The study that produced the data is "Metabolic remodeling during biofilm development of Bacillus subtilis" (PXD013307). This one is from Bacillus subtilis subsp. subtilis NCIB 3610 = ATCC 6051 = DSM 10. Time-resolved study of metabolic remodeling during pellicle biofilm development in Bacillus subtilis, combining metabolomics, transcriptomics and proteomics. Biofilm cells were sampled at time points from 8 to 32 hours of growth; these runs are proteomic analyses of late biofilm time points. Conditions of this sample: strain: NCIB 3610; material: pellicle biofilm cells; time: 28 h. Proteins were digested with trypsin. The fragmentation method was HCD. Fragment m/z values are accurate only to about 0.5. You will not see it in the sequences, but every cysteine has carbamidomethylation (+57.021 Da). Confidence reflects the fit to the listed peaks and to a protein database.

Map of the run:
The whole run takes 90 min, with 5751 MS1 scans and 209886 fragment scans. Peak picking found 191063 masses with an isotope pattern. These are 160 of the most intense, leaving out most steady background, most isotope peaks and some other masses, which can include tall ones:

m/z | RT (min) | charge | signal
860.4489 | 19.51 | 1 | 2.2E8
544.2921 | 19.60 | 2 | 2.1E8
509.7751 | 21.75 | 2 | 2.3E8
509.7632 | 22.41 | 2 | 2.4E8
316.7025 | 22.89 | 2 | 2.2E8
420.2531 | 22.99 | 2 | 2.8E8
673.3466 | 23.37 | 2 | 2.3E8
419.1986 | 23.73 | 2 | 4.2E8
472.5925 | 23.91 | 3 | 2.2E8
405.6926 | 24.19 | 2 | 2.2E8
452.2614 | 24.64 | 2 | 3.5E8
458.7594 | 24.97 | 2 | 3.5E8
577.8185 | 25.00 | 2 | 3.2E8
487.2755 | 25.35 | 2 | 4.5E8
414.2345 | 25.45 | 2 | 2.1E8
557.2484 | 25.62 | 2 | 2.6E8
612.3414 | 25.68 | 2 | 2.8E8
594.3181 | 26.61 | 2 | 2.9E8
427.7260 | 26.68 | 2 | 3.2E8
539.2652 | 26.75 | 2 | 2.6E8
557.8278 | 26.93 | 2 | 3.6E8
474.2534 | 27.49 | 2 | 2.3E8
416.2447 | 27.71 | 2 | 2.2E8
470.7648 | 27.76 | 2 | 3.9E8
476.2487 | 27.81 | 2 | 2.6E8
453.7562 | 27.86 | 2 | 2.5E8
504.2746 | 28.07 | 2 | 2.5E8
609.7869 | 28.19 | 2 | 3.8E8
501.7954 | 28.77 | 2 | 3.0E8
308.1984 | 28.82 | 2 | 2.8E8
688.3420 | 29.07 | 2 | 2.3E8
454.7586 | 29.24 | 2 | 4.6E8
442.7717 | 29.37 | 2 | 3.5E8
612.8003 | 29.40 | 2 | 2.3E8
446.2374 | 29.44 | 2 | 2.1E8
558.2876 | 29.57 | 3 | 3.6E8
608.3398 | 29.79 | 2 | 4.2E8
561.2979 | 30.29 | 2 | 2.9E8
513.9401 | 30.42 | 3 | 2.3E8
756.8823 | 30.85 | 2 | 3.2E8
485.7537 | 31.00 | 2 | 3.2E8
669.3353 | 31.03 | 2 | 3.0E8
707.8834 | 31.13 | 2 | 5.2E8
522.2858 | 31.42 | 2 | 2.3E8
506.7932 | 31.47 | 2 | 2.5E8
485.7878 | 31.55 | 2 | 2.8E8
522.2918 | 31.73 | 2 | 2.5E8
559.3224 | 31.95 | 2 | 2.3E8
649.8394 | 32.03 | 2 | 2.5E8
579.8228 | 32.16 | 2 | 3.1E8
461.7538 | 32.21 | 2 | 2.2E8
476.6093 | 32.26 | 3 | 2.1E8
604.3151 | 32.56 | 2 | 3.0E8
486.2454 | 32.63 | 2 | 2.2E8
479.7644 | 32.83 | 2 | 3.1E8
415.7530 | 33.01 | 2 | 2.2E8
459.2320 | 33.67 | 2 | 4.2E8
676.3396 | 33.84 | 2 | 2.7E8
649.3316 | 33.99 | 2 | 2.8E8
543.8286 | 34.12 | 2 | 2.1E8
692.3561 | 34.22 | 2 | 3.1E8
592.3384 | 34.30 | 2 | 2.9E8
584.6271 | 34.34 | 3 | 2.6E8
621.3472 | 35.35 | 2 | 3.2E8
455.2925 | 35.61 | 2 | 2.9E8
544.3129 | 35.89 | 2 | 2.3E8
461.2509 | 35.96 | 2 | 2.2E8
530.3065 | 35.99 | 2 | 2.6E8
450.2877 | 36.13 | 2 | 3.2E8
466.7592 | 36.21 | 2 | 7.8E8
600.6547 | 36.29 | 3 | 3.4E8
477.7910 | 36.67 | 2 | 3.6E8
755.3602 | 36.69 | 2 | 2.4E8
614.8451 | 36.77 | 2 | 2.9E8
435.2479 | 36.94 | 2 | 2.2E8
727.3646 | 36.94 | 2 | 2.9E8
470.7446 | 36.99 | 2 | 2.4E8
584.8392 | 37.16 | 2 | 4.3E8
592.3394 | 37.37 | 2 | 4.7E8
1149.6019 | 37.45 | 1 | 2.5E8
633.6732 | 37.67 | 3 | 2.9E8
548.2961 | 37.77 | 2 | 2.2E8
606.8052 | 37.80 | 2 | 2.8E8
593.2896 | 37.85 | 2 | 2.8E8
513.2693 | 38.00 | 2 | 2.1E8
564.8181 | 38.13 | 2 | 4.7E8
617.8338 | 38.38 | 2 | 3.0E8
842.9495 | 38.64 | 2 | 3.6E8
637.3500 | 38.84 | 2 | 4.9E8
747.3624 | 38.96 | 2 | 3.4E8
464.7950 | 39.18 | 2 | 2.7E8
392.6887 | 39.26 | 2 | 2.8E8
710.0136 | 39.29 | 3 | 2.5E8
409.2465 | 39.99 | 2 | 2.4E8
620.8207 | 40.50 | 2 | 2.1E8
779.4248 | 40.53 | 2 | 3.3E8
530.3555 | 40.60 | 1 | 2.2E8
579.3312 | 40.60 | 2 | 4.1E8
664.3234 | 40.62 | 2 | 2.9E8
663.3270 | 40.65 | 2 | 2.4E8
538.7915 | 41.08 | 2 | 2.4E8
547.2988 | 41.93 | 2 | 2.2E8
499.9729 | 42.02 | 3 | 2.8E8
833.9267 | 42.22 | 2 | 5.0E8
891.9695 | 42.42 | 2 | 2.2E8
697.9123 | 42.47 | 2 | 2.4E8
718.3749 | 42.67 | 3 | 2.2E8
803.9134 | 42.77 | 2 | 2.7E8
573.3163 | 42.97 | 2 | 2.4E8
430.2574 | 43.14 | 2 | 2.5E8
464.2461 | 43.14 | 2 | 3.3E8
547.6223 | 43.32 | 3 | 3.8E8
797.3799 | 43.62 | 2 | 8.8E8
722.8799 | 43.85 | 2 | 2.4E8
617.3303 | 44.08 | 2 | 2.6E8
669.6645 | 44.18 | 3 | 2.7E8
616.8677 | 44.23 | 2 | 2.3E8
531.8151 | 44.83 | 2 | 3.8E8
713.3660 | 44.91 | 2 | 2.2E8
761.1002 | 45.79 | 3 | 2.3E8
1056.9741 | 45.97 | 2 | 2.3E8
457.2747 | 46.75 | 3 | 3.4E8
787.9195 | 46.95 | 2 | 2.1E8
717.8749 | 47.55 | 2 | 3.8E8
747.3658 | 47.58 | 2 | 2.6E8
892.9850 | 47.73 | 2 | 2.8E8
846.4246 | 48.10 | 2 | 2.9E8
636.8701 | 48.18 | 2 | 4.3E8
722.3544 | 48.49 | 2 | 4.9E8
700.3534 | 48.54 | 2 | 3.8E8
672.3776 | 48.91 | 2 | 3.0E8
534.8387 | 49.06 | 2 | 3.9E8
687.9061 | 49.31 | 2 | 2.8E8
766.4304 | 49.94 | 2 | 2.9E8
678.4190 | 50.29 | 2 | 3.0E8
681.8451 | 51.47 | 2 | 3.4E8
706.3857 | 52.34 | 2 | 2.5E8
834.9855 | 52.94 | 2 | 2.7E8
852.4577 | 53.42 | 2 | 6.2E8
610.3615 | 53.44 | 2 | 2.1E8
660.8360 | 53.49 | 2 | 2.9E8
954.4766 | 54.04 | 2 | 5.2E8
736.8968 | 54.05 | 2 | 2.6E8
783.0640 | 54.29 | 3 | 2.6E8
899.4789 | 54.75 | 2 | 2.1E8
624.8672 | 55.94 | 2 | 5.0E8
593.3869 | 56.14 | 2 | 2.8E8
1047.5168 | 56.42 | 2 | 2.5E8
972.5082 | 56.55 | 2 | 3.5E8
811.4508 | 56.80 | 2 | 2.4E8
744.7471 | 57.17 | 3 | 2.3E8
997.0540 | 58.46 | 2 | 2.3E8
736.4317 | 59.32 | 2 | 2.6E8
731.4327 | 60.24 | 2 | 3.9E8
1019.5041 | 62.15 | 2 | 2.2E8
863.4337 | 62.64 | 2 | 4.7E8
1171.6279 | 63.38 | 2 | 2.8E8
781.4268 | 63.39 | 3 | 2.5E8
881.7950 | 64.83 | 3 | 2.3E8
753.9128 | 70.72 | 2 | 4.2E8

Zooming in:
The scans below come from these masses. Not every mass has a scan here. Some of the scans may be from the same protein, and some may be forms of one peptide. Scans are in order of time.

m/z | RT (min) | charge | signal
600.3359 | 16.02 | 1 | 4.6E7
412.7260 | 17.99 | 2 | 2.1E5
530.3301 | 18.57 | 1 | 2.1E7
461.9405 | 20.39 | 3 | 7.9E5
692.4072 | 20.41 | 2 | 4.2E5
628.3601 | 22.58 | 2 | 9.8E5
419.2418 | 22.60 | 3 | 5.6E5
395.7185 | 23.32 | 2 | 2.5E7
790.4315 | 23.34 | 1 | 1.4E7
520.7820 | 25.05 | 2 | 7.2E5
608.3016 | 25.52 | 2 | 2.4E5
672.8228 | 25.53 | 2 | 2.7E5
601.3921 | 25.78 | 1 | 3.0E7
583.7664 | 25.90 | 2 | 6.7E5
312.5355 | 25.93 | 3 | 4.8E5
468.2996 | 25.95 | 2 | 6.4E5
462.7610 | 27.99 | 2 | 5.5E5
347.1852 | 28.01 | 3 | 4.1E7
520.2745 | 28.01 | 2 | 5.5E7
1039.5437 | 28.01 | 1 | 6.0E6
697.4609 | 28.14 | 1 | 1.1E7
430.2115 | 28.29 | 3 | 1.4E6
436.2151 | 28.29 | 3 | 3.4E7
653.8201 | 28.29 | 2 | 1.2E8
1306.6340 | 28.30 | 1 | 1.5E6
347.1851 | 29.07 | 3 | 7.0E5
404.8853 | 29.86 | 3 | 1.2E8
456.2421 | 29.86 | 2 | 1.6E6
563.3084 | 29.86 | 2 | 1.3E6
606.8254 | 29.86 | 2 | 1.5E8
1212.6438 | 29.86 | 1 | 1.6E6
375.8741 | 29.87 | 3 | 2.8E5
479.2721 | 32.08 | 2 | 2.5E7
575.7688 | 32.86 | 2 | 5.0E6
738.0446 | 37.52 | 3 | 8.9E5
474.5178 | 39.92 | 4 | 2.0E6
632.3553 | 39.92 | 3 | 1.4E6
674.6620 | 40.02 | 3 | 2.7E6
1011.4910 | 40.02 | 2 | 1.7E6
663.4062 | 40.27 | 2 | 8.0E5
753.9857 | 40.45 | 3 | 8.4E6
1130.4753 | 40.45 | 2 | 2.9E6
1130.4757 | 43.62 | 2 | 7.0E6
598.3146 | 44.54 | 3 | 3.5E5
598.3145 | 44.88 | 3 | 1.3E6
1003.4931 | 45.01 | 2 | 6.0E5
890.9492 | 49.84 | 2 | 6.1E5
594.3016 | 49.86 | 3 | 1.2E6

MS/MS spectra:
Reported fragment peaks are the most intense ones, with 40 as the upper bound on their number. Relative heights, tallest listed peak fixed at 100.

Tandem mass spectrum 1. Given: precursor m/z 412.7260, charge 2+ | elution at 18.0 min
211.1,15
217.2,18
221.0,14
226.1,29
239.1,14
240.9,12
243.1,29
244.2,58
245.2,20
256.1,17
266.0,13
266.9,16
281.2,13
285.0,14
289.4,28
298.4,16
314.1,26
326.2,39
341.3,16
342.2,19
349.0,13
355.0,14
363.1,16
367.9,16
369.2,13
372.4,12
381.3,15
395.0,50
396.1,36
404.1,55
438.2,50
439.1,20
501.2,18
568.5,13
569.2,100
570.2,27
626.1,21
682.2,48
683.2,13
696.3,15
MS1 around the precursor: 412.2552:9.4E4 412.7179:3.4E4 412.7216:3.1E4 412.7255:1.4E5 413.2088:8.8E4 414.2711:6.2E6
Fragment annotation: 244.2 y2 +PK, 381.3 y3 +H, 438.2 y4 +G, 569.2 y5 +M, 682.2 y6 +I, 256.1 b3 +AAI, 363.1 y3-H2O, 369.2 b4-H2O, 404.1 prec-H2O++, 439.1 y4 13C, 570.2 y5 13C, 683.2 y6 13C
Rank 1: AAIMGHPK
Probability: 99%
Lower-ranked matches: none found

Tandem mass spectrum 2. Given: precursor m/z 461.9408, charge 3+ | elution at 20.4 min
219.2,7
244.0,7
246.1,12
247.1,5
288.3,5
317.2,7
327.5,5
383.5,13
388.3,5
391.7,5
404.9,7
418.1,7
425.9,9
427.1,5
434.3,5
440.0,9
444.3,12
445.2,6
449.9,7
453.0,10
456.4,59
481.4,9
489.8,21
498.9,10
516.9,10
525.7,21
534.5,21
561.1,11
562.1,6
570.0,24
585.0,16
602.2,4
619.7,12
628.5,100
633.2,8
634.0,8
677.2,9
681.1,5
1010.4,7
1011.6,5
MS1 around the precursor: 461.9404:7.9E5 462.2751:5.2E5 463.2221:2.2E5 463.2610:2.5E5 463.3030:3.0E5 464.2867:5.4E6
Fragment annotation: 246.1 y2 +VK, 317.2 y3 +A, 388.3 y4 +A, 602.2 y6 +LT, 449.9 y9++ +PAQ, 585.0 y11++ +NR, 628.5 y12++ +S, 391.7 b7++, 498.9 b9++ +LT, 534.5 b10++ +A, 570.0 b11++ +A, 489.8 b9-H2O++, 561.1 b11-H2O++, 525.7 b10-H2O++ or b10-NH3++, 619.7 b12++ or y12-H2O++, 456.4 prec-H2O+++
Rank 1: KSNRPAQLTAAVK
Probability: 99%
Lower-ranked matches: none found

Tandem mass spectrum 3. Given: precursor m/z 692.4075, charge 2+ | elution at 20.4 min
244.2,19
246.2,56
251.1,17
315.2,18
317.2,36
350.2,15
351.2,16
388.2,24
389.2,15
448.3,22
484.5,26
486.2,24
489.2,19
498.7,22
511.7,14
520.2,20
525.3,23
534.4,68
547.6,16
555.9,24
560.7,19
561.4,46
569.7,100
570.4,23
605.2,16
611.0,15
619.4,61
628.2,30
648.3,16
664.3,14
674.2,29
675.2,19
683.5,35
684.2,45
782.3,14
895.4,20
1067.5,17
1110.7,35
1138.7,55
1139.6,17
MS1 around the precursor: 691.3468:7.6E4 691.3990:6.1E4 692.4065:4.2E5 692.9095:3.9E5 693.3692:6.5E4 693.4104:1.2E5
The same neutral mass as scan 2, in a different charge state and at about the same time. Recurring here: scan 2's b9++, b10++, y2, y3, y4 and y12++.
Fragment annotation: 246.2 y2 +VK, 317.2 y3 +A, 388.2 y4 +A, 489.2 y5 +T, 628.2 y12++, 486.2 b4, 782.3 b7 +PAQ, 895.4 b8 +L, 448.3 b8++, 498.7 b9++ +T, 1067.5 b10 +A, 534.4 b10++, 1138.7 b11 +A, 619.4 b12++ or y12-H2O++, 683.5 prec-H2O++, 684.2 prec-NH3++, 1139.6 b11 13C
Rank 1: KSNRPAQLTAAVK
Probability: 99%
Lower-ranked matches: none found

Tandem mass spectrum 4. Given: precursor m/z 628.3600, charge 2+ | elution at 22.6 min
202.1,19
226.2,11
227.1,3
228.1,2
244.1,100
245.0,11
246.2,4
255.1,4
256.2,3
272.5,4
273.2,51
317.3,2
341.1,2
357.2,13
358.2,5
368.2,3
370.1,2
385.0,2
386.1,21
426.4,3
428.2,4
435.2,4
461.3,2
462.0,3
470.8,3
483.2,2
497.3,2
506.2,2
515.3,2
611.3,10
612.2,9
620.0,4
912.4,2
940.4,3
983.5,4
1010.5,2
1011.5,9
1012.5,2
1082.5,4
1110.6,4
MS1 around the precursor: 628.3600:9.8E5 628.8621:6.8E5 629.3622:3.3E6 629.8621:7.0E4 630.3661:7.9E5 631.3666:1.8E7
Fragment annotation: 317.3 y3 +AVK, 202.1 b2 +SN, 1010.5 b10, 341.1 b3-NH3, 357.2 y7-H2O++ or y7-NH3++
Rank 1: SNRPAQLTAAVK
Probability: 90%
Lower-ranked matches: none found

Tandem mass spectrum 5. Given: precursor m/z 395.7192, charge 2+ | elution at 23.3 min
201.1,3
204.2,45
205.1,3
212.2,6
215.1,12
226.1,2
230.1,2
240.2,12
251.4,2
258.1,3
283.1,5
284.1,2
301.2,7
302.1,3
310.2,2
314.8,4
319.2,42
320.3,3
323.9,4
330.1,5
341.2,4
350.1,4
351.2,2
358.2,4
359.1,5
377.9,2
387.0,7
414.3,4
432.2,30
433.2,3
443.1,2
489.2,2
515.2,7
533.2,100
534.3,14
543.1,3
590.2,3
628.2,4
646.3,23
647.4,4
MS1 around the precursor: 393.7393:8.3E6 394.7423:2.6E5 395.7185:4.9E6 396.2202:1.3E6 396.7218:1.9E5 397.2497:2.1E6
Fragment annotation: 204.2 y2 +GK, 319.2 y3 +D, 432.2 y4 +L, 533.2 y5 +T, 646.3 y6 +I, 258.1 b3 +GSI, 359.1 b4 +T, 301.2 y3-H2O, 414.3 y4-H2O, 515.2 y5-H2O, 628.2 y6-H2O, 240.2 b3-H2O, 341.2 b4-H2O, 230.1 a3, 433.2 y4 13C, 534.3 y5 13C, 647.4 y6 13C
Rank 1: GSITLDGK
Probability: 99%
Lower-ranked matches: none found

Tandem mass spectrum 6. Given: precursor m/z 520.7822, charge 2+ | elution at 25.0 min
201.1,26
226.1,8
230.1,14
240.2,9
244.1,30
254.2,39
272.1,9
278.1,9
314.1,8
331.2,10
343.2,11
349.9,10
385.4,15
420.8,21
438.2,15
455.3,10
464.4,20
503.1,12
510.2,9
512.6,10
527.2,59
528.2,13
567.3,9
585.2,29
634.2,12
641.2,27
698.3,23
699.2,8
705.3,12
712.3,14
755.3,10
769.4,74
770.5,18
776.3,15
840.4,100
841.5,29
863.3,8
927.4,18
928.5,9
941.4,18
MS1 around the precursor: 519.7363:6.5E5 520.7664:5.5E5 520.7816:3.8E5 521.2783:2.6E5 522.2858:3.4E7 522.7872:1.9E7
Fragment annotation: 438.2 y4, 585.2 y5 +M[Oxidation], 698.3 y6 +I, 349.9 y6++, 769.4 y7 +A, 385.4 y7++, 840.4 y8 +A, 420.8 y8++, 927.4 y9 +S, 464.4 y9++, 201.1 b2 +LS, 272.1 b3 +A, 343.2 b4 +A, 226.1 y2-H2O, 254.2 b3-H2O, 244.1 y2 or a3, 699.2 y6 13C, 770.5 y7 13C, 841.5 y8 13C, 928.5 y9 13C
Rank 1: LSAAIM[Oxidation]GHPK
Probability: 99%
Lower-ranked matches: none found

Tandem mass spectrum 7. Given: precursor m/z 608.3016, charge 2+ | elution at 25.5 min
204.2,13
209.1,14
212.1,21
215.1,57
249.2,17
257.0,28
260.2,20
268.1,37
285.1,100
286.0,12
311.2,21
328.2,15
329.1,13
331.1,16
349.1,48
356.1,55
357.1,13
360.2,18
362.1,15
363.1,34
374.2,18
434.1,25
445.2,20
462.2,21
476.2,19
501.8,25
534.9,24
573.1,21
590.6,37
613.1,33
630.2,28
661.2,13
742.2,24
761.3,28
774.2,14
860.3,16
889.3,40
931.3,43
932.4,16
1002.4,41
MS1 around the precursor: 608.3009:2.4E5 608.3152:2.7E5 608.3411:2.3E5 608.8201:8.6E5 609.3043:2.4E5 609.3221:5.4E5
Fragment annotation: 204.2 y2 +GK, 362.1 y4 +GT, 476.2 y5 +N, 573.1 y6 +P, 630.2 y7 +G, 761.3 y8 +M, 860.3 y9 +V, 931.3 y10 +A, 534.9 y11++ +H, 285.1 b2 +FH, 356.1 b3 +A, 257.0 a2, 328.2 a3, 357.1 b3 13C, 932.4 y10 13C
Rank 1: FHAVMGPNGTGK
Probability: 99%
Lower-ranked matches: none found

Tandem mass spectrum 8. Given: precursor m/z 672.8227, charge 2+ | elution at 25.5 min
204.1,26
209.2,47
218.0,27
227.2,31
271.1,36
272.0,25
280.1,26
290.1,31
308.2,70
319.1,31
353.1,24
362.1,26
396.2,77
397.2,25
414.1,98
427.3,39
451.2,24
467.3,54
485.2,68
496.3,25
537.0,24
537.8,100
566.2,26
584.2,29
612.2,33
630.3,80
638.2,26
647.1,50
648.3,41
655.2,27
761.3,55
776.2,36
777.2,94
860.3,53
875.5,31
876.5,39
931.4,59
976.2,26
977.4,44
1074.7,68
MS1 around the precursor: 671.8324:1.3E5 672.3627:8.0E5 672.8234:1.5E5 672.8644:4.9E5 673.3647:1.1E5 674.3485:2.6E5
Against scan 7, this peptide measures about 129.04 Da heavier. The peaks in common include scan 7's y2, y4, y7, y8, y9 and y10. Moved by the same mass: that scan's b2 to 414.1 (b3 here), b3 to 485.2 (b4 here).
Fragment annotation: 204.1 y2 +GK, 362.1 y4 +GT, 630.3 y7 +GPN, 761.3 y8 +M, 860.3 y9 +V, 931.4 y10 +A, 414.1 b3 +EFH, 485.2 b4 +A, 584.2 b5 +V, 566.2 b5-H2O
Rank 1: EFHAVMGPNGTGK
Probability: 99%
Lower-ranked matches: none found

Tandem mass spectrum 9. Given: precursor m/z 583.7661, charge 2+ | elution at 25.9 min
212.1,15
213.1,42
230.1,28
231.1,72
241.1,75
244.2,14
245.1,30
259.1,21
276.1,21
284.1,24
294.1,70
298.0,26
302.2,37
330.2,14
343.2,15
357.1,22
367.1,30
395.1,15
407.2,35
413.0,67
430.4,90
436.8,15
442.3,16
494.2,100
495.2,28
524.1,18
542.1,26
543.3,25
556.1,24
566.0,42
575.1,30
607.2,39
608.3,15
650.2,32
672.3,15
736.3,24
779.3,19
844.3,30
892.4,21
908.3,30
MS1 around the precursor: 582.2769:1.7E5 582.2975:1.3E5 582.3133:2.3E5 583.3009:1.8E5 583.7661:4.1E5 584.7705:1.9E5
Fragment annotation: 294.1 y2 +M[Oxidation]K, 407.2 y3 +L, 494.2 y4 +S, 607.2 y5 +I, 736.3 y6 +E, 908.3 y8 +GD, 259.1 b2 +EE, 276.1 y2-H2O, 241.1 b2-H2O, 298.0 b3-H2O, 413.0 b4-H2O, 542.1 b5-H2O, 231.1 a2, 495.2 y4 13C, 608.3 y5 13C
Rank 1: EEGDEISLM[Oxidation]K
Probability: 99%
Lower-ranked matches: none found

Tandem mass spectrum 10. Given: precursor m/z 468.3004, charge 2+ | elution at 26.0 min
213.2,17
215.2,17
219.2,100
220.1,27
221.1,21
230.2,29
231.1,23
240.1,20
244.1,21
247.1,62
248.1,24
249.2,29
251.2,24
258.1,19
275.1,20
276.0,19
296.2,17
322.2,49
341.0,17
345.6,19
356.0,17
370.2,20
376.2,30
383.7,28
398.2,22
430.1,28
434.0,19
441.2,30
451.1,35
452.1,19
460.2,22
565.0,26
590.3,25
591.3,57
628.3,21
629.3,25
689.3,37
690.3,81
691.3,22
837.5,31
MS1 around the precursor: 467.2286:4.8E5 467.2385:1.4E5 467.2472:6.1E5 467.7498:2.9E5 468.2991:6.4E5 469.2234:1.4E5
Fragment annotation: 275.1 y2 +KK, 376.2 y3 +T, 590.3 y5 +TI, 689.3 y6 +V, 247.1 b2 +VF, 258.1 y2-NH3, 219.2 a2
Rank 1: VFVTITKK
Probability: 90%
Lower-ranked matches: none found

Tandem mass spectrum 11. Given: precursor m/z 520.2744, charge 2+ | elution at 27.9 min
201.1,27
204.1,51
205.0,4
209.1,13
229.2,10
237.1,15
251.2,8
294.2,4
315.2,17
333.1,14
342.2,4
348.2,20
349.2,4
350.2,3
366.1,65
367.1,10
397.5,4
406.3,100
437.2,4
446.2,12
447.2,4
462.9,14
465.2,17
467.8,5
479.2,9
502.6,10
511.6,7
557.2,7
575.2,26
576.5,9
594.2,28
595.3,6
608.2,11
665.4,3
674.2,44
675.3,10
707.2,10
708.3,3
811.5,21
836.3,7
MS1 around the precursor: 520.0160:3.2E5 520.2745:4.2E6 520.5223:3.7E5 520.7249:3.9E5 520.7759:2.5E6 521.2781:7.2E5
Fragment annotation: 204.1 y2 +GK, 333.1 y3 +E, 446.2 y4 +I, 575.2 y5 +E, 674.2 y6 +V, 406.3 y7++ +H, 462.9 y8++ +L, 229.2 b2 +DL, 366.1 b3 +H, 465.2 b4 +V, 594.2 b5 +E, 707.2 b6 +I, 836.3 b7 +E, 557.2 y5-H2O, 348.2 b3-H2O, 201.1 a2, 437.2 a4, 367.1 b3 13C, 595.3 b5 13C, 675.3 y6 13C, 708.3 b6 13C
Rank 1: DLHVEIEGK
Probability: 99%
Lower-ranked matches: none found

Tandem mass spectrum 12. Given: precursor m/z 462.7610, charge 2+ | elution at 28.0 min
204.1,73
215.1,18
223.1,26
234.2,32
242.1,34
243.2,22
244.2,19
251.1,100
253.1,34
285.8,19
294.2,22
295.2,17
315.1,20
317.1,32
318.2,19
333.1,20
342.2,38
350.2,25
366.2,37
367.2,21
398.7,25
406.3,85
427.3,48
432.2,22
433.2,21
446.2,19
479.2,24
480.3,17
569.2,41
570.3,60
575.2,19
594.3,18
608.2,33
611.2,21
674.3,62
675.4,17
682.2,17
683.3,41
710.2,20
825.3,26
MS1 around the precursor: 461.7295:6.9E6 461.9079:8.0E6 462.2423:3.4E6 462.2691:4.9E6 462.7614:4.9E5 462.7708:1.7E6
Relative to scan 11, the neutral mass is about 115.03 Da lighter. The two peak together, so the shorter may have broken off the longer in the ion source. The peaks in common include that scan's y2, y3, y4, y5, y6 and y7++. Shifted by that mass: that scan's b3 to 251.1 (b2 here), b4 to 350.2 (b3 here), b5 to 479.2 (b4 here).
Fragment annotation: 204.1 y2 +GK, 333.1 y3 +E, 446.2 y4 +I, 575.2 y5 +E, 674.3 y6 +V, 406.3 y7++ +H, 251.1 b2 +LH, 350.2 b3 +V, 479.2 b4 +E, 315.1 y3-H2O, 223.1 a2, 675.4 y6 13C
Rank 1: LHVEIEGK
Probability: 99%
Lower-ranked matches: none found

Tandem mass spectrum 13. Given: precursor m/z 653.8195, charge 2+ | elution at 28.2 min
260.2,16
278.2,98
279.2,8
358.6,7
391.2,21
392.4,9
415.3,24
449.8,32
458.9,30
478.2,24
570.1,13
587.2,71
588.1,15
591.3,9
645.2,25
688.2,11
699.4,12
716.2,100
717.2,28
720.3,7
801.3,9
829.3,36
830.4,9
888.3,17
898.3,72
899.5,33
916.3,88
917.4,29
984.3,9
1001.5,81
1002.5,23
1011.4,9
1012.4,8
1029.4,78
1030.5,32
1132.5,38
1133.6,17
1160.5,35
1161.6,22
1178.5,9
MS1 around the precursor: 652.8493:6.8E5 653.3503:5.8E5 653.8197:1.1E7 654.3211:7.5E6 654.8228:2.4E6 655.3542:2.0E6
Fragment annotation: 278.2 y2 +MK, 391.2 y3 +L, 478.2 y4 +S, 591.3 y5 +I, 720.3 y6 +E, 587.2 b5, 716.2 b6 +E, 358.6 b6++, 829.3 b7 +I, 916.3 b8 +S, 458.9 b8++, 1029.4 b9 +L, 1160.5 b10 +M, 260.2 y2-H2O, 570.1 b5-NH3, 898.3 b8-H2O, 1011.4 b9-H2O, 688.2 a6, 888.3 a8, 415.3 b3 or b7++, 588.1 b5 13C, 717.2 b6 13C, 830.4 b7 13C, 899.5 b8-H2O 13C, 917.4 b8 13C, 1030.5 b9 13C, 1161.6 b10 13C
Rank 1: REEGDEISLMK
Probability: 99%
Lower-ranked matches: none found

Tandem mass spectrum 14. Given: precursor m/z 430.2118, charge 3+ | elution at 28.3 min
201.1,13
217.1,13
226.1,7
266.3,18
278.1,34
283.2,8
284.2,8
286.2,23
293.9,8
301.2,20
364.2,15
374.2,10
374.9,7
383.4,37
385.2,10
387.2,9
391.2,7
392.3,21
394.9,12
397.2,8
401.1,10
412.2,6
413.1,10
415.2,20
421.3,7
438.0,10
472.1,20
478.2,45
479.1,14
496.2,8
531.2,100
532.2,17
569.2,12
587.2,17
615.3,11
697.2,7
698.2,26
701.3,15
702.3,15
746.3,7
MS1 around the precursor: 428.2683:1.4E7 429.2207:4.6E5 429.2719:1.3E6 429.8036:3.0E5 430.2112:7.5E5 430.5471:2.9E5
Compared with scan 13, this peptide measures about 18.01 Da lighter. Recurring here: that scan's b5, y2, y3 and y4. Shifted by that mass: scan 13's b6 to 698.2, y6 to 702.3.
Fragment annotation: 278.1 y2 +MK, 391.2 y3 +L, 478.2 y4 +S, 702.3 y6 +E[Dehydrated]I, 286.2 b2 +RE, 415.2 b3 +E, 472.1 b4 +G, 587.2 b5 +D, 698.2 b6 +E[Dehydrated], 374.2 y3-NH3, 569.2 b5-H2O, 387.2 a3, 479.1 y4 13C
Rank 1: REEGDE[Dehydrated]ISLMK
Probability: 70%
Lower-ranked matches: REEGD[Dehydrated]EISLMK (20%)
The site of the modification is ambiguous.

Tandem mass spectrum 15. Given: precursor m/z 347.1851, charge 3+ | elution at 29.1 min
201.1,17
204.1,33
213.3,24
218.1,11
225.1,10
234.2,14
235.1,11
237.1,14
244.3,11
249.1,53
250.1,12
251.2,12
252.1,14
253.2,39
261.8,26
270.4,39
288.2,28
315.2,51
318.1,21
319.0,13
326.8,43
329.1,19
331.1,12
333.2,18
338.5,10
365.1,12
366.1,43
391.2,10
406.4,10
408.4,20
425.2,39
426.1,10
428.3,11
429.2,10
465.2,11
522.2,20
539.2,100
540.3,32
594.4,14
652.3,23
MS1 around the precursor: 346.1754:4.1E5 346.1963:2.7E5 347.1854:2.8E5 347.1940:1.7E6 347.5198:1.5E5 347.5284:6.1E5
Same neutral mass as scan 11, in a different charge state. Shared peaks include that scan's b3, b4, b5, y2, y3 and y7++.
Fragment annotation: 204.1 y2 +GK, 333.2 y3 +E, 288.2 y5++ +EI, 406.4 y7++ +HV, 366.1 b3 +DLH, 465.2 b4 +V, 594.4 b5 +E, 201.1 a2
Rank 1: DLHVEIEGK
Probability: 99%
Lower-ranked matches: none found

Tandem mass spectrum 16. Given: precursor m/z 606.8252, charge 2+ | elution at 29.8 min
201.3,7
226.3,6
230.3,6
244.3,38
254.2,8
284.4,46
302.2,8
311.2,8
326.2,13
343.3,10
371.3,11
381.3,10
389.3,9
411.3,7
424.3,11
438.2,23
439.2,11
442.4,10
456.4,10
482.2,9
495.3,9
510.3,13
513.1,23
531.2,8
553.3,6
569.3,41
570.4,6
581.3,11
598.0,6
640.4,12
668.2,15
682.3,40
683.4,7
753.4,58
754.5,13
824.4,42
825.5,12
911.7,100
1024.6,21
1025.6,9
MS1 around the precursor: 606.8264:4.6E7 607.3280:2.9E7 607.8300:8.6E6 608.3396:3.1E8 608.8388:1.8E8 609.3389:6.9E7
Compared with scan 1, this peptide measures about 388.20 Da heavier. The peaks in common include that scan's y2, y3, y4, y5 and y6.
Fragment annotation: 244.3 y2 +PK, 381.3 y3 +H, 438.2 y4 +G, 569.3 y5 +M, 682.3 y6 +I, 753.4 y7 +A, 824.4 y8 +A, 911.7 y9 +S, 456.4 y9++, 1024.6 y10 +L, 302.2 b3 +STL, 389.3 b4 +S, 531.2 b6 +AA, 371.3 b4-H2O, 513.1 y10++ or b6-H2O, 598.0 prec-H2O++, 570.4 y5 13C, 683.4 y6 13C, 754.5 y7 13C, 825.5 y8 13C, 1025.6 y10 13C
Rank 1: STLSAAIMGHPK
Probability: 99%
Lower-ranked matches: none found

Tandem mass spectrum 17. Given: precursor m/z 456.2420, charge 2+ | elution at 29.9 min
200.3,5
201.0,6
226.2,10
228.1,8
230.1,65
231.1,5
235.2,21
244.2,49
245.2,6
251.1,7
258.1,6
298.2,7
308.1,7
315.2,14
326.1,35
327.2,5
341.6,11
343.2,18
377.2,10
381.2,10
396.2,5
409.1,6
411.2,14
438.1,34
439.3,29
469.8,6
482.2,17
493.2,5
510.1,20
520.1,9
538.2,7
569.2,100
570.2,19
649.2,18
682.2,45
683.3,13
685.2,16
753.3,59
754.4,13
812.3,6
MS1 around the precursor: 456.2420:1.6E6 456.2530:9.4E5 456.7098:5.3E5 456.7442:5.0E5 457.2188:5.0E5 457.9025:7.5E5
Compared with scan 1, the neutral mass is about 87.03 Da heavier. Shared peaks include that scan's y2, y3, y4, y5 and y6. Shifted by that mass: that scan's b3 to 343.2 (b4 here).
Fragment annotation: 244.2 y2 +PK, 381.2 y3 +H, 438.1 y4 +G, 569.2 y5 +M, 682.2 y6 +I, 341.6 y6++, 753.3 y7 +A, 377.2 y7++, 230.1 b3 +SAA, 343.2 b4 +I, 226.2 y2-H2O, 315.2 a4, 570.2 y5 13C, 683.3 y6 13C, 754.4 y7 13C
Rank 1: SAAIMGHPK
Probability: 99%
Lower-ranked matches: none found

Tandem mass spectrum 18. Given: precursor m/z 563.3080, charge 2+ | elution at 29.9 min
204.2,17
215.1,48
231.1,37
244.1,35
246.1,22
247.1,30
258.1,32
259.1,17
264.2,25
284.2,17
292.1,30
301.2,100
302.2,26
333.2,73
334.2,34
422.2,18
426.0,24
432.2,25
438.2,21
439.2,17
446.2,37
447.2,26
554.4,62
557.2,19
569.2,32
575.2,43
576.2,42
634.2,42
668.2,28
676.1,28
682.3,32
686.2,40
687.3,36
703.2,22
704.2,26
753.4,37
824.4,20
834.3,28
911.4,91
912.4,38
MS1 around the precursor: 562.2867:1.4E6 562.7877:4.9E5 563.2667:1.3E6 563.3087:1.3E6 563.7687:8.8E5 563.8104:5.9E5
Relative to scan 16, the neutral mass is about 87.03 Da lighter. The two peak together, so the shorter may have broken off the longer in the ion source. Shared peaks include that scan's y2, y4, y5, y6, y7, y8 and y9. Moved by the same mass: scan 16's b3 to 215.1 (b2 here).
Fragment annotation: 244.1 y2 +PK, 438.2 y4 +GH, 569.2 y5 +M, 682.3 y6 +I, 753.4 y7 +A, 824.4 y8 +A, 911.4 y9 +S, 215.1 b2 +TL, 557.2 b6, 284.2 b3-H2O, 554.4 prec-H2O++, 912.4 y9 13C
Rank 1: TLSAAIMGHPK
Probability: 99%
Lower-ranked matches: none found

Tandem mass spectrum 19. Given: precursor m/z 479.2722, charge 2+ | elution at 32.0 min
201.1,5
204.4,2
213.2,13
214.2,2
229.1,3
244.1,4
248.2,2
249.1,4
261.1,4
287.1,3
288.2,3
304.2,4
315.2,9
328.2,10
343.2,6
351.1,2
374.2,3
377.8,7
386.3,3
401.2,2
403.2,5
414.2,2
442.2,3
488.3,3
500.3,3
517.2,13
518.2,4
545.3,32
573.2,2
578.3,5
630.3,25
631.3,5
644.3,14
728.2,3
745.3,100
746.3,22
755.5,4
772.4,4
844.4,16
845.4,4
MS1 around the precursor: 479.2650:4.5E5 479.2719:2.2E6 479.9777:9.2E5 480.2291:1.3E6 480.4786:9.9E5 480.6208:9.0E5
Fragment annotation: 304.2 y2 +ER, 403.2 y3 +V, 517.2 y4 +N, 630.3 y5 +L, 745.3 y6 +D, 844.4 y7 +V, 213.2 b2 +LV, 328.2 b3 +D, 287.1 y2-NH3, 500.3 y4-NH3, 728.2 y6-NH3, 518.2 y4 13C, 631.3 y5 13C, 746.3 y6 13C, 845.4 y7 13C
Rank 1: LVDLNVER
Probability: 99%
Lower-ranked matches: none found

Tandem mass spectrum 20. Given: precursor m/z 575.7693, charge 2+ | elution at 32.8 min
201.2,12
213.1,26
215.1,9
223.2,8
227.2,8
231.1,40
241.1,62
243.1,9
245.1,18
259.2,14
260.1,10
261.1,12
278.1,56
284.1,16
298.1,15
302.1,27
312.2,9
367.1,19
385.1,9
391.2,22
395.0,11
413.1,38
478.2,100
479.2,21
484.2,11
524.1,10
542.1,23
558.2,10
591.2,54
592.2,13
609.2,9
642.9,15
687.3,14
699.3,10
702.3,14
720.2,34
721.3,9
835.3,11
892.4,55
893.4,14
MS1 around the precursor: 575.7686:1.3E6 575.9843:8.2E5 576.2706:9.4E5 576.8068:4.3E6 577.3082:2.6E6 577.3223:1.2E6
Compared with scan 9, this peptide measures about 15.99 Da lighter. Recurring here: that scan's b2. Shifted by that mass: that scan's y2 to 278.1, y3 to 391.2, y4 to 478.2, y5 to 591.2, y6 to 720.2.
Fragment annotation: 278.1 y2 +MK, 391.2 y3 +L, 478.2 y4 +S, 591.2 y5 +I, 720.2 y6 +E, 835.3 y7 +D, 892.4 y8 +G, 259.2 b2 +EE, 261.1 y2-NH3, 702.3 y6-H2O, 241.1 b2-H2O, 298.1 b3-H2O, 413.1 b4-H2O, 542.1 b5-H2O, 231.1 a2, 479.2 y4 13C, 592.2 y5 13C, 721.3 y6 13C, 893.4 y8 13C
Rank 1: EEGDEISLMK
Probability: 99%
Lower-ranked matches: none found

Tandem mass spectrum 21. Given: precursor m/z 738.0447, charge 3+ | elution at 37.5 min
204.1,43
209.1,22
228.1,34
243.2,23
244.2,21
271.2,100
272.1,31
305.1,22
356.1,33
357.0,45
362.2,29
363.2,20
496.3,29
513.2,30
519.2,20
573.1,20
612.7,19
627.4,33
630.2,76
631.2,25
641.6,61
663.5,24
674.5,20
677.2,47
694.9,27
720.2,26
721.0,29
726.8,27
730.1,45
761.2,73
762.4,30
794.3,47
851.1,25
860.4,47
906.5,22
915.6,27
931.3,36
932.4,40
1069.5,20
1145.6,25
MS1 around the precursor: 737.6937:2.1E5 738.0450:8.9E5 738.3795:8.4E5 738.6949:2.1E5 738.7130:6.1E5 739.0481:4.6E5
Relative to scan 8, the neutral mass is about 867.48 Da heavier. Recurring here: that scan's y2, y4, y7, y8, y9 and y10.
Fragment annotation: 204.1 y2 +GK, 305.1 y3 +T, 362.2 y4 +G, 630.2 y7 +GPN, 761.2 y8 +M, 860.4 y9 +V, 931.3 y10 +A, 357.0 y11+++ +H, 730.1 y15++, 271.2 b3 +GVN, 513.2 b5 +LE, 641.6 b12++, 677.2 b13++ +A, 726.8 b14++ +V, 721.0 y15-H2O++, 496.3 b5-NH3, 243.2 a3, 573.1 y6 or b11++, 794.3 y16++ or b8-NH3, 1069.5 y21-NH3++ or y21-H2O++, 631.2 y7 13C, 762.4 y8 13C
Rank 1: GVNLEIKGGEFHAVMGPNGTGK
Probability: 99%
Lower-ranked matches: none found

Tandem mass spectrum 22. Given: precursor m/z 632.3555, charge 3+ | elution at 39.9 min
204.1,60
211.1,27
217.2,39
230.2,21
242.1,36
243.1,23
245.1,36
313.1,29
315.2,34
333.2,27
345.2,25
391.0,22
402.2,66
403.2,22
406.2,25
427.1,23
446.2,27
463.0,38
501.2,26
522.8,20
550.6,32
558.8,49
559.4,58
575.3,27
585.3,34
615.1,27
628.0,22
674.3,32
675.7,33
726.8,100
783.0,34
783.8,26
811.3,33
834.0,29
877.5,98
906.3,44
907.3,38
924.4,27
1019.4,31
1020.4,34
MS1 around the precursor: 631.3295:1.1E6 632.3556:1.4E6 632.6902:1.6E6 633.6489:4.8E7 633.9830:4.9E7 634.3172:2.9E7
Relative to scan 11, this peptide measures about 855.51 Da heavier. Recurring here: scan 11's y2, y3, y4, y5, y6, y7++ and y8++.
Fragment annotation: 204.1 y2 +GK, 333.2 y3 +E, 446.2 y4 +I, 575.3 y5 +E, 674.3 y6 +V, 811.3 y7 +H, 406.2 y7++, 924.4 y8 +L, 463.0 y8++, 675.7 y11++ +IK[Butyryl]D, 726.8 y12++ +T, 783.0 y13++ +L, 230.2 b3 +AAS, 313.1 b4-H2O, 427.1 b5-NH3
Rank 1: AASTLTIK[Butyryl]DLHVEIEGK
Probability: 90%
Lower-ranked matches: none found

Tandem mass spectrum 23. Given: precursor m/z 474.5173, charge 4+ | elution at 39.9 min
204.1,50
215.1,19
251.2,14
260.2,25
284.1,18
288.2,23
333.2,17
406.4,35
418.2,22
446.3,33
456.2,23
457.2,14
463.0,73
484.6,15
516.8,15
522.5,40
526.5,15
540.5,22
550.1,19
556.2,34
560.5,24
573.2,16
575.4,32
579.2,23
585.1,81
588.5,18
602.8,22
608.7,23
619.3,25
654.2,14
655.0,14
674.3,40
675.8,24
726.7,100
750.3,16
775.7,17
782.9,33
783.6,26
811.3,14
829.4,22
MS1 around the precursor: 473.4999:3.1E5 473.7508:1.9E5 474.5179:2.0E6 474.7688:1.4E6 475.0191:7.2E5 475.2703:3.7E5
The same neutral mass as scan 22, in a different charge state and at about the same time. The peaks in common include scan 22's y5, y6, y7, y7++, y8++, y11++, y12++ and y13++.
Fragment annotation: 204.1 y2 +GK, 333.2 y3 +E, 446.3 y4 +I, 575.4 y5 +E, 288.2 y5++, 674.3 y6 +V, 811.3 y7 +H, 406.4 y7++, 463.0 y8++ +L, 619.3 y10++ +K[Butyryl]D, 675.8 y11++ +I, 726.7 y12++ +T, 782.9 y13++ +L, 522.5 y13+++, 556.2 y14+++ +T, 585.1 y15+++ +S
Rank 1: AASTLTIK[Butyryl]DLHVEIEGK
Probability: 85%
Lower-ranked matches: none found

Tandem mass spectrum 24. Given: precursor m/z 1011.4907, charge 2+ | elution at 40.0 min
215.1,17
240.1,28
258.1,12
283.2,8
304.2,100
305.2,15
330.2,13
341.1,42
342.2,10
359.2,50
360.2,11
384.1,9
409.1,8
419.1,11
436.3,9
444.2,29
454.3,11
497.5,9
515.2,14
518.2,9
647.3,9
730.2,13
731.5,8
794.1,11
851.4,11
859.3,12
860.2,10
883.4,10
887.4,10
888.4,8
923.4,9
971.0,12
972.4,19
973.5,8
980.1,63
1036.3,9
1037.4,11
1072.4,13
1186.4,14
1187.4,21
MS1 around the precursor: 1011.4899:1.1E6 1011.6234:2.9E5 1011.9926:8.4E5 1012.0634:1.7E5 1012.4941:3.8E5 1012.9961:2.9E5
Fragment annotation: 304.2 y2 +ER, 419.1 y3 +D, 518.2 y4 +V, 647.3 y5 +E, 923.4 y7 +EM[Oxidation], 1036.3 y8 +L, 883.4 y15++, 258.1 b3 +GSI, 359.2 b4 +T, 887.4 b9, 240.1 b3-H2O, 341.1 b4-H2O, 454.3 b5-H2O, 444.2 a5, 360.2 b4 13C
Rank 1: GSITLDGKDVLEM[Oxidation]EVDER
Probability: 99%
Lower-ranked matches: none found

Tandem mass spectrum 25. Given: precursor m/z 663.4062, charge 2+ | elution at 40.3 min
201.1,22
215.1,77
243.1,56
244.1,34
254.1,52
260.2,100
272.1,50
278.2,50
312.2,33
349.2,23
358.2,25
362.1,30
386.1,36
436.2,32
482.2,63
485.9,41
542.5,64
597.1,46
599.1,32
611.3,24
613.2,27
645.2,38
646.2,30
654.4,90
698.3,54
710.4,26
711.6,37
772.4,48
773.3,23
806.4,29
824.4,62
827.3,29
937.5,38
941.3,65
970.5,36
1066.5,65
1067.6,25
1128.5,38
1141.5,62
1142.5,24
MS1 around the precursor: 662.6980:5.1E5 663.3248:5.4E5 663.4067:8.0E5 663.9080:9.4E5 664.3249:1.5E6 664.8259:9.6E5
Fragment annotation: 260.2 y2 +IK, 358.2 y6++, 772.4 y7 +G, 970.5 y8 +K[Butyryl], 485.9 y8++, 542.5 y9++ +L, 599.1 y10++ +I, 243.1 b2 +EI, 611.3 b5 +LK[Butyryl]G, 710.4 b6 +V, 824.4 b7 +N, 937.5 b8 +L, 1066.5 b9 +E, 349.2 y6-H2O++, 806.4 b7-H2O, 215.1 a2, 654.4 prec-H2O++, 773.3 y7 13C, 1067.6 b9 13C
Rank 1: EILK[Butyryl]GVNLEIK
Probability: 80%
Lower-ranked matches: none found

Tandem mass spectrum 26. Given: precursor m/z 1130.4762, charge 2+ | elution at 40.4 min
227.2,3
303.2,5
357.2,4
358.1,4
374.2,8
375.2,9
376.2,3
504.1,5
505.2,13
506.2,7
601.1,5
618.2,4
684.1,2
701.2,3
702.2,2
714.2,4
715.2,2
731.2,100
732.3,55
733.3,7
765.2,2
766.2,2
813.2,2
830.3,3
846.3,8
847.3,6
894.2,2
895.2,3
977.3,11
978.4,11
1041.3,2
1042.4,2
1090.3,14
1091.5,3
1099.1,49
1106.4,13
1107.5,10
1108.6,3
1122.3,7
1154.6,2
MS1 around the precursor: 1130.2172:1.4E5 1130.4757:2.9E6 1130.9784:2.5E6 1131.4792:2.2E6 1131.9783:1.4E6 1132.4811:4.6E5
Fragment annotation: 303.2 y2 +QR, 374.2 y3 +A, 505.2 y4 +M, 731.2 y6 +PE, 846.3 y7 +D, 977.3 y8 +M, 1106.4 y9 +E, 375.2 b3 +KMD, 504.1 b4 +E, 618.2 b5 +N, 765.2 b6 +M[Oxidation], 894.2 b7 +E, 1041.3 b8 +F, 1154.6 b9 +L, 714.2 y6-NH3, 601.1 b5-NH3, 376.2 b3 13C, 715.2 y6-NH3 13C, 732.3 y6 13C, 847.3 y7 13C, 1107.5 y9 13C
Rank 1: KMDENM[Oxidation]EFLEMDPEMAQR
Probability: 99%
Lower-ranked matches: none found

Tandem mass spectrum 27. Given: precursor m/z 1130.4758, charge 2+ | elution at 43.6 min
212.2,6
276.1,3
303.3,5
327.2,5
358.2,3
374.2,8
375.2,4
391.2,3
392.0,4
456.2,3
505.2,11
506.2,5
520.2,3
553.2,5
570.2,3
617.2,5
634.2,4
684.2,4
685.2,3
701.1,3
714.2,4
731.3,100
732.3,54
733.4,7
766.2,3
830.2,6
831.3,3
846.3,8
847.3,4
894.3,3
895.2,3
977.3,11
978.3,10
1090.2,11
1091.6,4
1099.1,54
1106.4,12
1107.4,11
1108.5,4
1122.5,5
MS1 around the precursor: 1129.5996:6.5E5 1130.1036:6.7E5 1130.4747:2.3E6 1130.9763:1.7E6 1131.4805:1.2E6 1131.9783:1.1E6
The same precursor as scan 26, but 3 min later. A modification may sit on another residue here, which would move the fragments between the two sites. Shared peaks include that scan's b7, y2, y3, y4, y6, y7, y8 and y9.
Fragment annotation: 303.3 y2 +QR, 374.2 y3 +A, 505.2 y4 +M, 731.3 y6 +PE, 846.3 y7 +D, 977.3 y8 +M, 1106.4 y9 +E, 276.1 b2 +KM[Oxidation], 391.2 b3 +D, 520.2 b4 +E, 894.3 b7 +NME, 714.2 y6-NH3, 732.3 y6 13C, 847.3 y7 13C
Rank 1: KM[Oxidation]DENMEFLEMDPEMAQR
Probability: 75%
Lower-ranked matches: KMDENM[Oxidation]EFLEMDPEMAQR (20%)
The site of the modification is ambiguous.

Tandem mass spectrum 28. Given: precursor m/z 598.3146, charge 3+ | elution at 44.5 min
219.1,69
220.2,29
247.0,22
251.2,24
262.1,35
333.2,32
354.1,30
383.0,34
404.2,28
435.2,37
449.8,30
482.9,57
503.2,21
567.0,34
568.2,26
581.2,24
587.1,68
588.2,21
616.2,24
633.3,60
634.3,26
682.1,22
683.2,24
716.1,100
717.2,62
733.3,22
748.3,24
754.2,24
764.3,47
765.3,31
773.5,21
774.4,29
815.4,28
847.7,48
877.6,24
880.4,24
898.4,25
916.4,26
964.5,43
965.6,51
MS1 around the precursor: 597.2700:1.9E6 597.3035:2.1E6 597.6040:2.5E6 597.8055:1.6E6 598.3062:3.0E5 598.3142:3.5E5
Relative to scan 13, this peptide measures about 486.30 Da heavier. Shared peaks include that scan's b5, b6 and b8. Moved by the same mass: that scan's y2 to 764.3 (y5 here), y3 to 877.6 (y6 here), y4 to 964.5 (y7 here).
Fragment annotation: 435.2 y3 +FIR, 633.3 y4 +K[Butyryl], 764.3 y5 +M, 877.6 y6 +L, 964.5 y7 +S, 482.9 y7++, 754.2 y12++, 587.1 b5, 716.1 b6 +E, 916.4 b8 +IS, 581.2 b10++ +LM, 616.2 y4-NH3, 449.8 b8-H2O++, 588.2 b5 13C, 634.3 y4 13C
Rank 1: REEGDEISLMK[Butyryl]FIR
Probability: 90%
Lower-ranked matches: none found

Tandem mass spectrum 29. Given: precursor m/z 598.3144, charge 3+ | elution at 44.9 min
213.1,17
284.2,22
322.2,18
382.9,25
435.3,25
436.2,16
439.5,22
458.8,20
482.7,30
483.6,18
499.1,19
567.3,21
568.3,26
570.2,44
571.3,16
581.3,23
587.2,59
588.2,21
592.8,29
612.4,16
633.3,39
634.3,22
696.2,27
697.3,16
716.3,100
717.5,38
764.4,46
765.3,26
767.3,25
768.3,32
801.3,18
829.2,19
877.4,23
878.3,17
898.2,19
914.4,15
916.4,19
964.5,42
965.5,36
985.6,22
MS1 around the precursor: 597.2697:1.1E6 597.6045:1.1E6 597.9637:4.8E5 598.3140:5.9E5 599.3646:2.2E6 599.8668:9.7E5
The same precursor as scan 28 and at about the same time. The peaks in common include that scan's b6, b8, y3, y4, y5, y6, y7 and y7++.
Fragment annotation: 435.3 y3 +FIR, 633.3 y4 +K[Butyryl], 764.4 y5 +M, 382.9 y5++, 877.4 y6 +L, 439.5 y6++, 964.5 y7 +S, 482.7 y7++, 322.2 y7+++, 587.2 b5, 716.3 b6 +E, 829.2 b7 +I, 916.4 b8 +S, 458.8 b8++, 588.2 b5 13C, 717.5 b6 13C, 765.3 y5 13C
Rank 1: REEGDEISLMK[Butyryl]FIR
Probability: 90%
Lower-ranked matches: none found

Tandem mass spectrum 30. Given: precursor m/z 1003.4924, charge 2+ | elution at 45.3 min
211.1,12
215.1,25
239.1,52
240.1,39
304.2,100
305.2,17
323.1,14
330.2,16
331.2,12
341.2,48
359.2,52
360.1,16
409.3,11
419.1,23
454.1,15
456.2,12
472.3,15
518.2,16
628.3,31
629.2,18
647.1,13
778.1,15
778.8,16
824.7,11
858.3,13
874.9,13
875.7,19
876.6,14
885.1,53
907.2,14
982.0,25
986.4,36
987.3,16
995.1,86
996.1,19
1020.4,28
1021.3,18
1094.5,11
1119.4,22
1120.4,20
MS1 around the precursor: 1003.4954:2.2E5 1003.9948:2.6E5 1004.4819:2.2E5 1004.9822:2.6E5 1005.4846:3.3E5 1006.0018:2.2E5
Against scan 24, this peptide measures about 16.00 Da lighter. The peaks in common include that scan's b4, y2, y3, y4 and y5. Moved by the same mass, divided by the ion's charge: scan 24's y7 to 907.2, y8 to 1020.4, y15++ to 874.9.
Fragment annotation: 304.2 y2 +ER, 419.1 y3 +D, 518.2 y4 +V, 647.1 y5 +E, 778.1 y6 +M, 907.2 y7 +E, 1020.4 y8 +L, 1119.4 y9 +V, 874.9 y15++, 359.2 b4, 472.3 b5 +L, 986.4 b10, 341.2 b4-H2O, 454.1 b5-H2O, 360.1 b4 13C, 987.3 b10 13C, 1021.3 y8 13C
Rank 1: GSITLDGKDVLEMEVDER
Probability: 99%
Lower-ranked matches: none found

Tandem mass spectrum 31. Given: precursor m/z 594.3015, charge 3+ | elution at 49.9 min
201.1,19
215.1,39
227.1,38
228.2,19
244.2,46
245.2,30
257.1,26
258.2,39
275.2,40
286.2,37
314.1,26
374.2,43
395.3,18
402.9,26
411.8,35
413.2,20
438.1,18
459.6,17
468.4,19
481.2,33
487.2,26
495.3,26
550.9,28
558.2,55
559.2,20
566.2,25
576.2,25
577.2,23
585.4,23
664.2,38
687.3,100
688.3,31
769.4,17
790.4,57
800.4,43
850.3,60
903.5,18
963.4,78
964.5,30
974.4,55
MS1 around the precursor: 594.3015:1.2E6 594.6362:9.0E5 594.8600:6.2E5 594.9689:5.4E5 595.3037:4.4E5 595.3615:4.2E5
Fragment annotation: 275.2 y2 +QK, 374.2 y3 +V, 487.2 y4 +L, 244.2 y4++, 558.2 y5 +A, 687.3 y6 +E, 800.4 y7 +I, 769.4 y13++, 257.1 y2-H2O, 664.2 b6-H2O, 413.2 y10+++ or b4-H2O, 559.2 y5 13C, 688.3 y6 13C
Rank 1: EDGENHWLIEALVQK
Probability: 99%
Lower-ranked matches: none found

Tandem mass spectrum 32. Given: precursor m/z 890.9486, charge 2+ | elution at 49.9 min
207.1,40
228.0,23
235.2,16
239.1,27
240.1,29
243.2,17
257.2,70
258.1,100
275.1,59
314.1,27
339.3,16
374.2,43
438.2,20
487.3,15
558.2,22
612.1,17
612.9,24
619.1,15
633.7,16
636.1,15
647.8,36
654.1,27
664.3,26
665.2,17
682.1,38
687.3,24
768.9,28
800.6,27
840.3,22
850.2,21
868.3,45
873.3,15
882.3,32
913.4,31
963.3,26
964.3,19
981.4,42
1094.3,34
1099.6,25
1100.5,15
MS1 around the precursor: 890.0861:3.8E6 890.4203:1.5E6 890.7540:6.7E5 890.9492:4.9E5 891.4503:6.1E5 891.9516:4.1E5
Same neutral mass as scan 31, in a different charge state and at about the same time. The peaks in common include that scan's y2, y3, y4, y5, y6, y7 and y13++.
Fragment annotation: 275.1 y2 +QK, 374.2 y3 +V, 487.3 y4 +L, 558.2 y5 +A, 687.3 y6 +E, 800.6 y7 +I, 913.4 y8 +L, 1099.6 y9 +W, 619.1 y10++ +H, 768.9 y13++ +GEN, 682.1 b6, 868.3 b7 +W, 981.4 b8 +L, 1094.3 b9 +I, 647.8 b11++ +EA, 257.2 y2-H2O, 258.1 y2-NH3, 228.0 b2-NH3, 664.3 b6-H2O, 850.2 b7-H2O, 963.3 b8-H2O, 654.1 a6, 840.3 a7, 882.3 prec-H2O++, 1100.5 y9 13C
Rank 1: EDGENHWLIEALVQK
Probability: 99%
Lower-ranked matches: none found

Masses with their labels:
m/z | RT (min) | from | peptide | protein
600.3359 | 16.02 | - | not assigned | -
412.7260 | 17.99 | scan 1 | AAIMGHPK | sufC
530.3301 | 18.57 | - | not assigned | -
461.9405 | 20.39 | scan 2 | KSNRPAQLTAAVK | ywpF
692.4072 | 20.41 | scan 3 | KSNRPAQLTAAVK | ywpF
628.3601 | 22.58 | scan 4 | SNRPAQLTAAVK | ywpF
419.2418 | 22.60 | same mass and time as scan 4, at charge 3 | SNRPAQLTAAVK | ywpF
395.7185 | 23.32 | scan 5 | GSITLDGK | sufC
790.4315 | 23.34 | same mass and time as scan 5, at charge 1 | GSITLDGK | sufC
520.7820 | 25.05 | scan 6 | LSAAIM[Oxidation]GHPK | sufC
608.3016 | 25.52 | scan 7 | FHAVMGPNGTGK | sufC
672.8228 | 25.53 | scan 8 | EFHAVMGPNGTGK | sufC
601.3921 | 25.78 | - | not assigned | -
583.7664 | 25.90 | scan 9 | EEGDEISLM[Oxidation]K | sufC
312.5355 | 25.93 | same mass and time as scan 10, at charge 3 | VFVTITKK | ywpF
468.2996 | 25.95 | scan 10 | VFVTITKK | ywpF
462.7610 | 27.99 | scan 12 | LHVEIEGK | sufC
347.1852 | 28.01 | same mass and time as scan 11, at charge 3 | DLHVEIEGK | sufC
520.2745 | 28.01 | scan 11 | DLHVEIEGK | sufC
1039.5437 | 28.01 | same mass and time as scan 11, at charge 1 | DLHVEIEGK | sufC
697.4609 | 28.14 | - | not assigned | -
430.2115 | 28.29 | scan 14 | REEGDE[Dehydrated]ISLMK (site uncertain) | sufC
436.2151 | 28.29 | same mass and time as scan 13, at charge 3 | REEGDEISLMK | sufC
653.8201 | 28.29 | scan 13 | REEGDEISLMK | sufC
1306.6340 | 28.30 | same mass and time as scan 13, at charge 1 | REEGDEISLMK | sufC
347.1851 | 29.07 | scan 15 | DLHVEIEGK | sufC
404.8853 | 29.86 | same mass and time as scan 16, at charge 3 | STLSAAIMGHPK | sufC
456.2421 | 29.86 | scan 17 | SAAIMGHPK | sufC
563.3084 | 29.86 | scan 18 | TLSAAIMGHPK | sufC
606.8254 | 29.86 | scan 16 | STLSAAIMGHPK | sufC
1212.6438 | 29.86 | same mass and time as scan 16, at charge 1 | STLSAAIMGHPK | sufC
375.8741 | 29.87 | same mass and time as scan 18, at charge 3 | TLSAAIMGHPK | sufC
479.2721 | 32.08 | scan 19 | LVDLNVER | ywpF
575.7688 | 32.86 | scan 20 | EEGDEISLMK | sufC
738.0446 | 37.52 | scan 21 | GVNLEIKGGEFHAVMGPNGTGK | sufC
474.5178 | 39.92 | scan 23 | AASTLTIK[Butyryl]DLHVEIEGK | sufC
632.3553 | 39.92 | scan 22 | AASTLTIK[Butyryl]DLHVEIEGK | sufC
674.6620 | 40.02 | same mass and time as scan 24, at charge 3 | GSITLDGKDVLEM[Oxidation]EVDER | sufC
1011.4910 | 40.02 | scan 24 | GSITLDGKDVLEM[Oxidation]EVDER | sufC
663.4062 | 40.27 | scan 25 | EILK[Butyryl]GVNLEIK (uncertain) | sufC, if the peptide is right
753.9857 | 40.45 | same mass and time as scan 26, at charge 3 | KMDENM[Oxidation]EFLEMDPEMAQR | sufC
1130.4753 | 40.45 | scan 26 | KMDENM[Oxidation]EFLEMDPEMAQR | sufC
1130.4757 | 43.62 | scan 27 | KM[Oxidation]DENMEFLEMDPEMAQR (site uncertain) | sufC
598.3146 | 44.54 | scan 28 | REEGDEISLMK[Butyryl]FIR | sufC
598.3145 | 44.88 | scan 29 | REEGDEISLMK[Butyryl]FIR | sufC
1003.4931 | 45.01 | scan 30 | GSITLDGKDVLEMEVDER | sufC
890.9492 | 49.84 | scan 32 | EDGENHWLIEALVQK | ywpF
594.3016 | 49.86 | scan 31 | EDGENHWLIEALVQK | ywpF

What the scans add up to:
- Scans 1, 5, 6, 7, 8, 9, 11, 12, 13, 14, 15, 16, 17, 18, 20, 21, 22, 23, 24, 26, 27, 28, 29 and 30: 17 peptides of Vegetative protein 296 (sufC, P80866). These scans cover residues 2-18, 23-56, 62-79 and 111-142 of its 261 residues. Scan 25 may belong here too.
- Scans 2, 3, 4, 10, 19, 31 and 32: 5 peptides of Uncharacterized protein YwpF (ywpF, P94588). These scans cover residues 6-13, 35-49 and 67-86 of its 136 residues.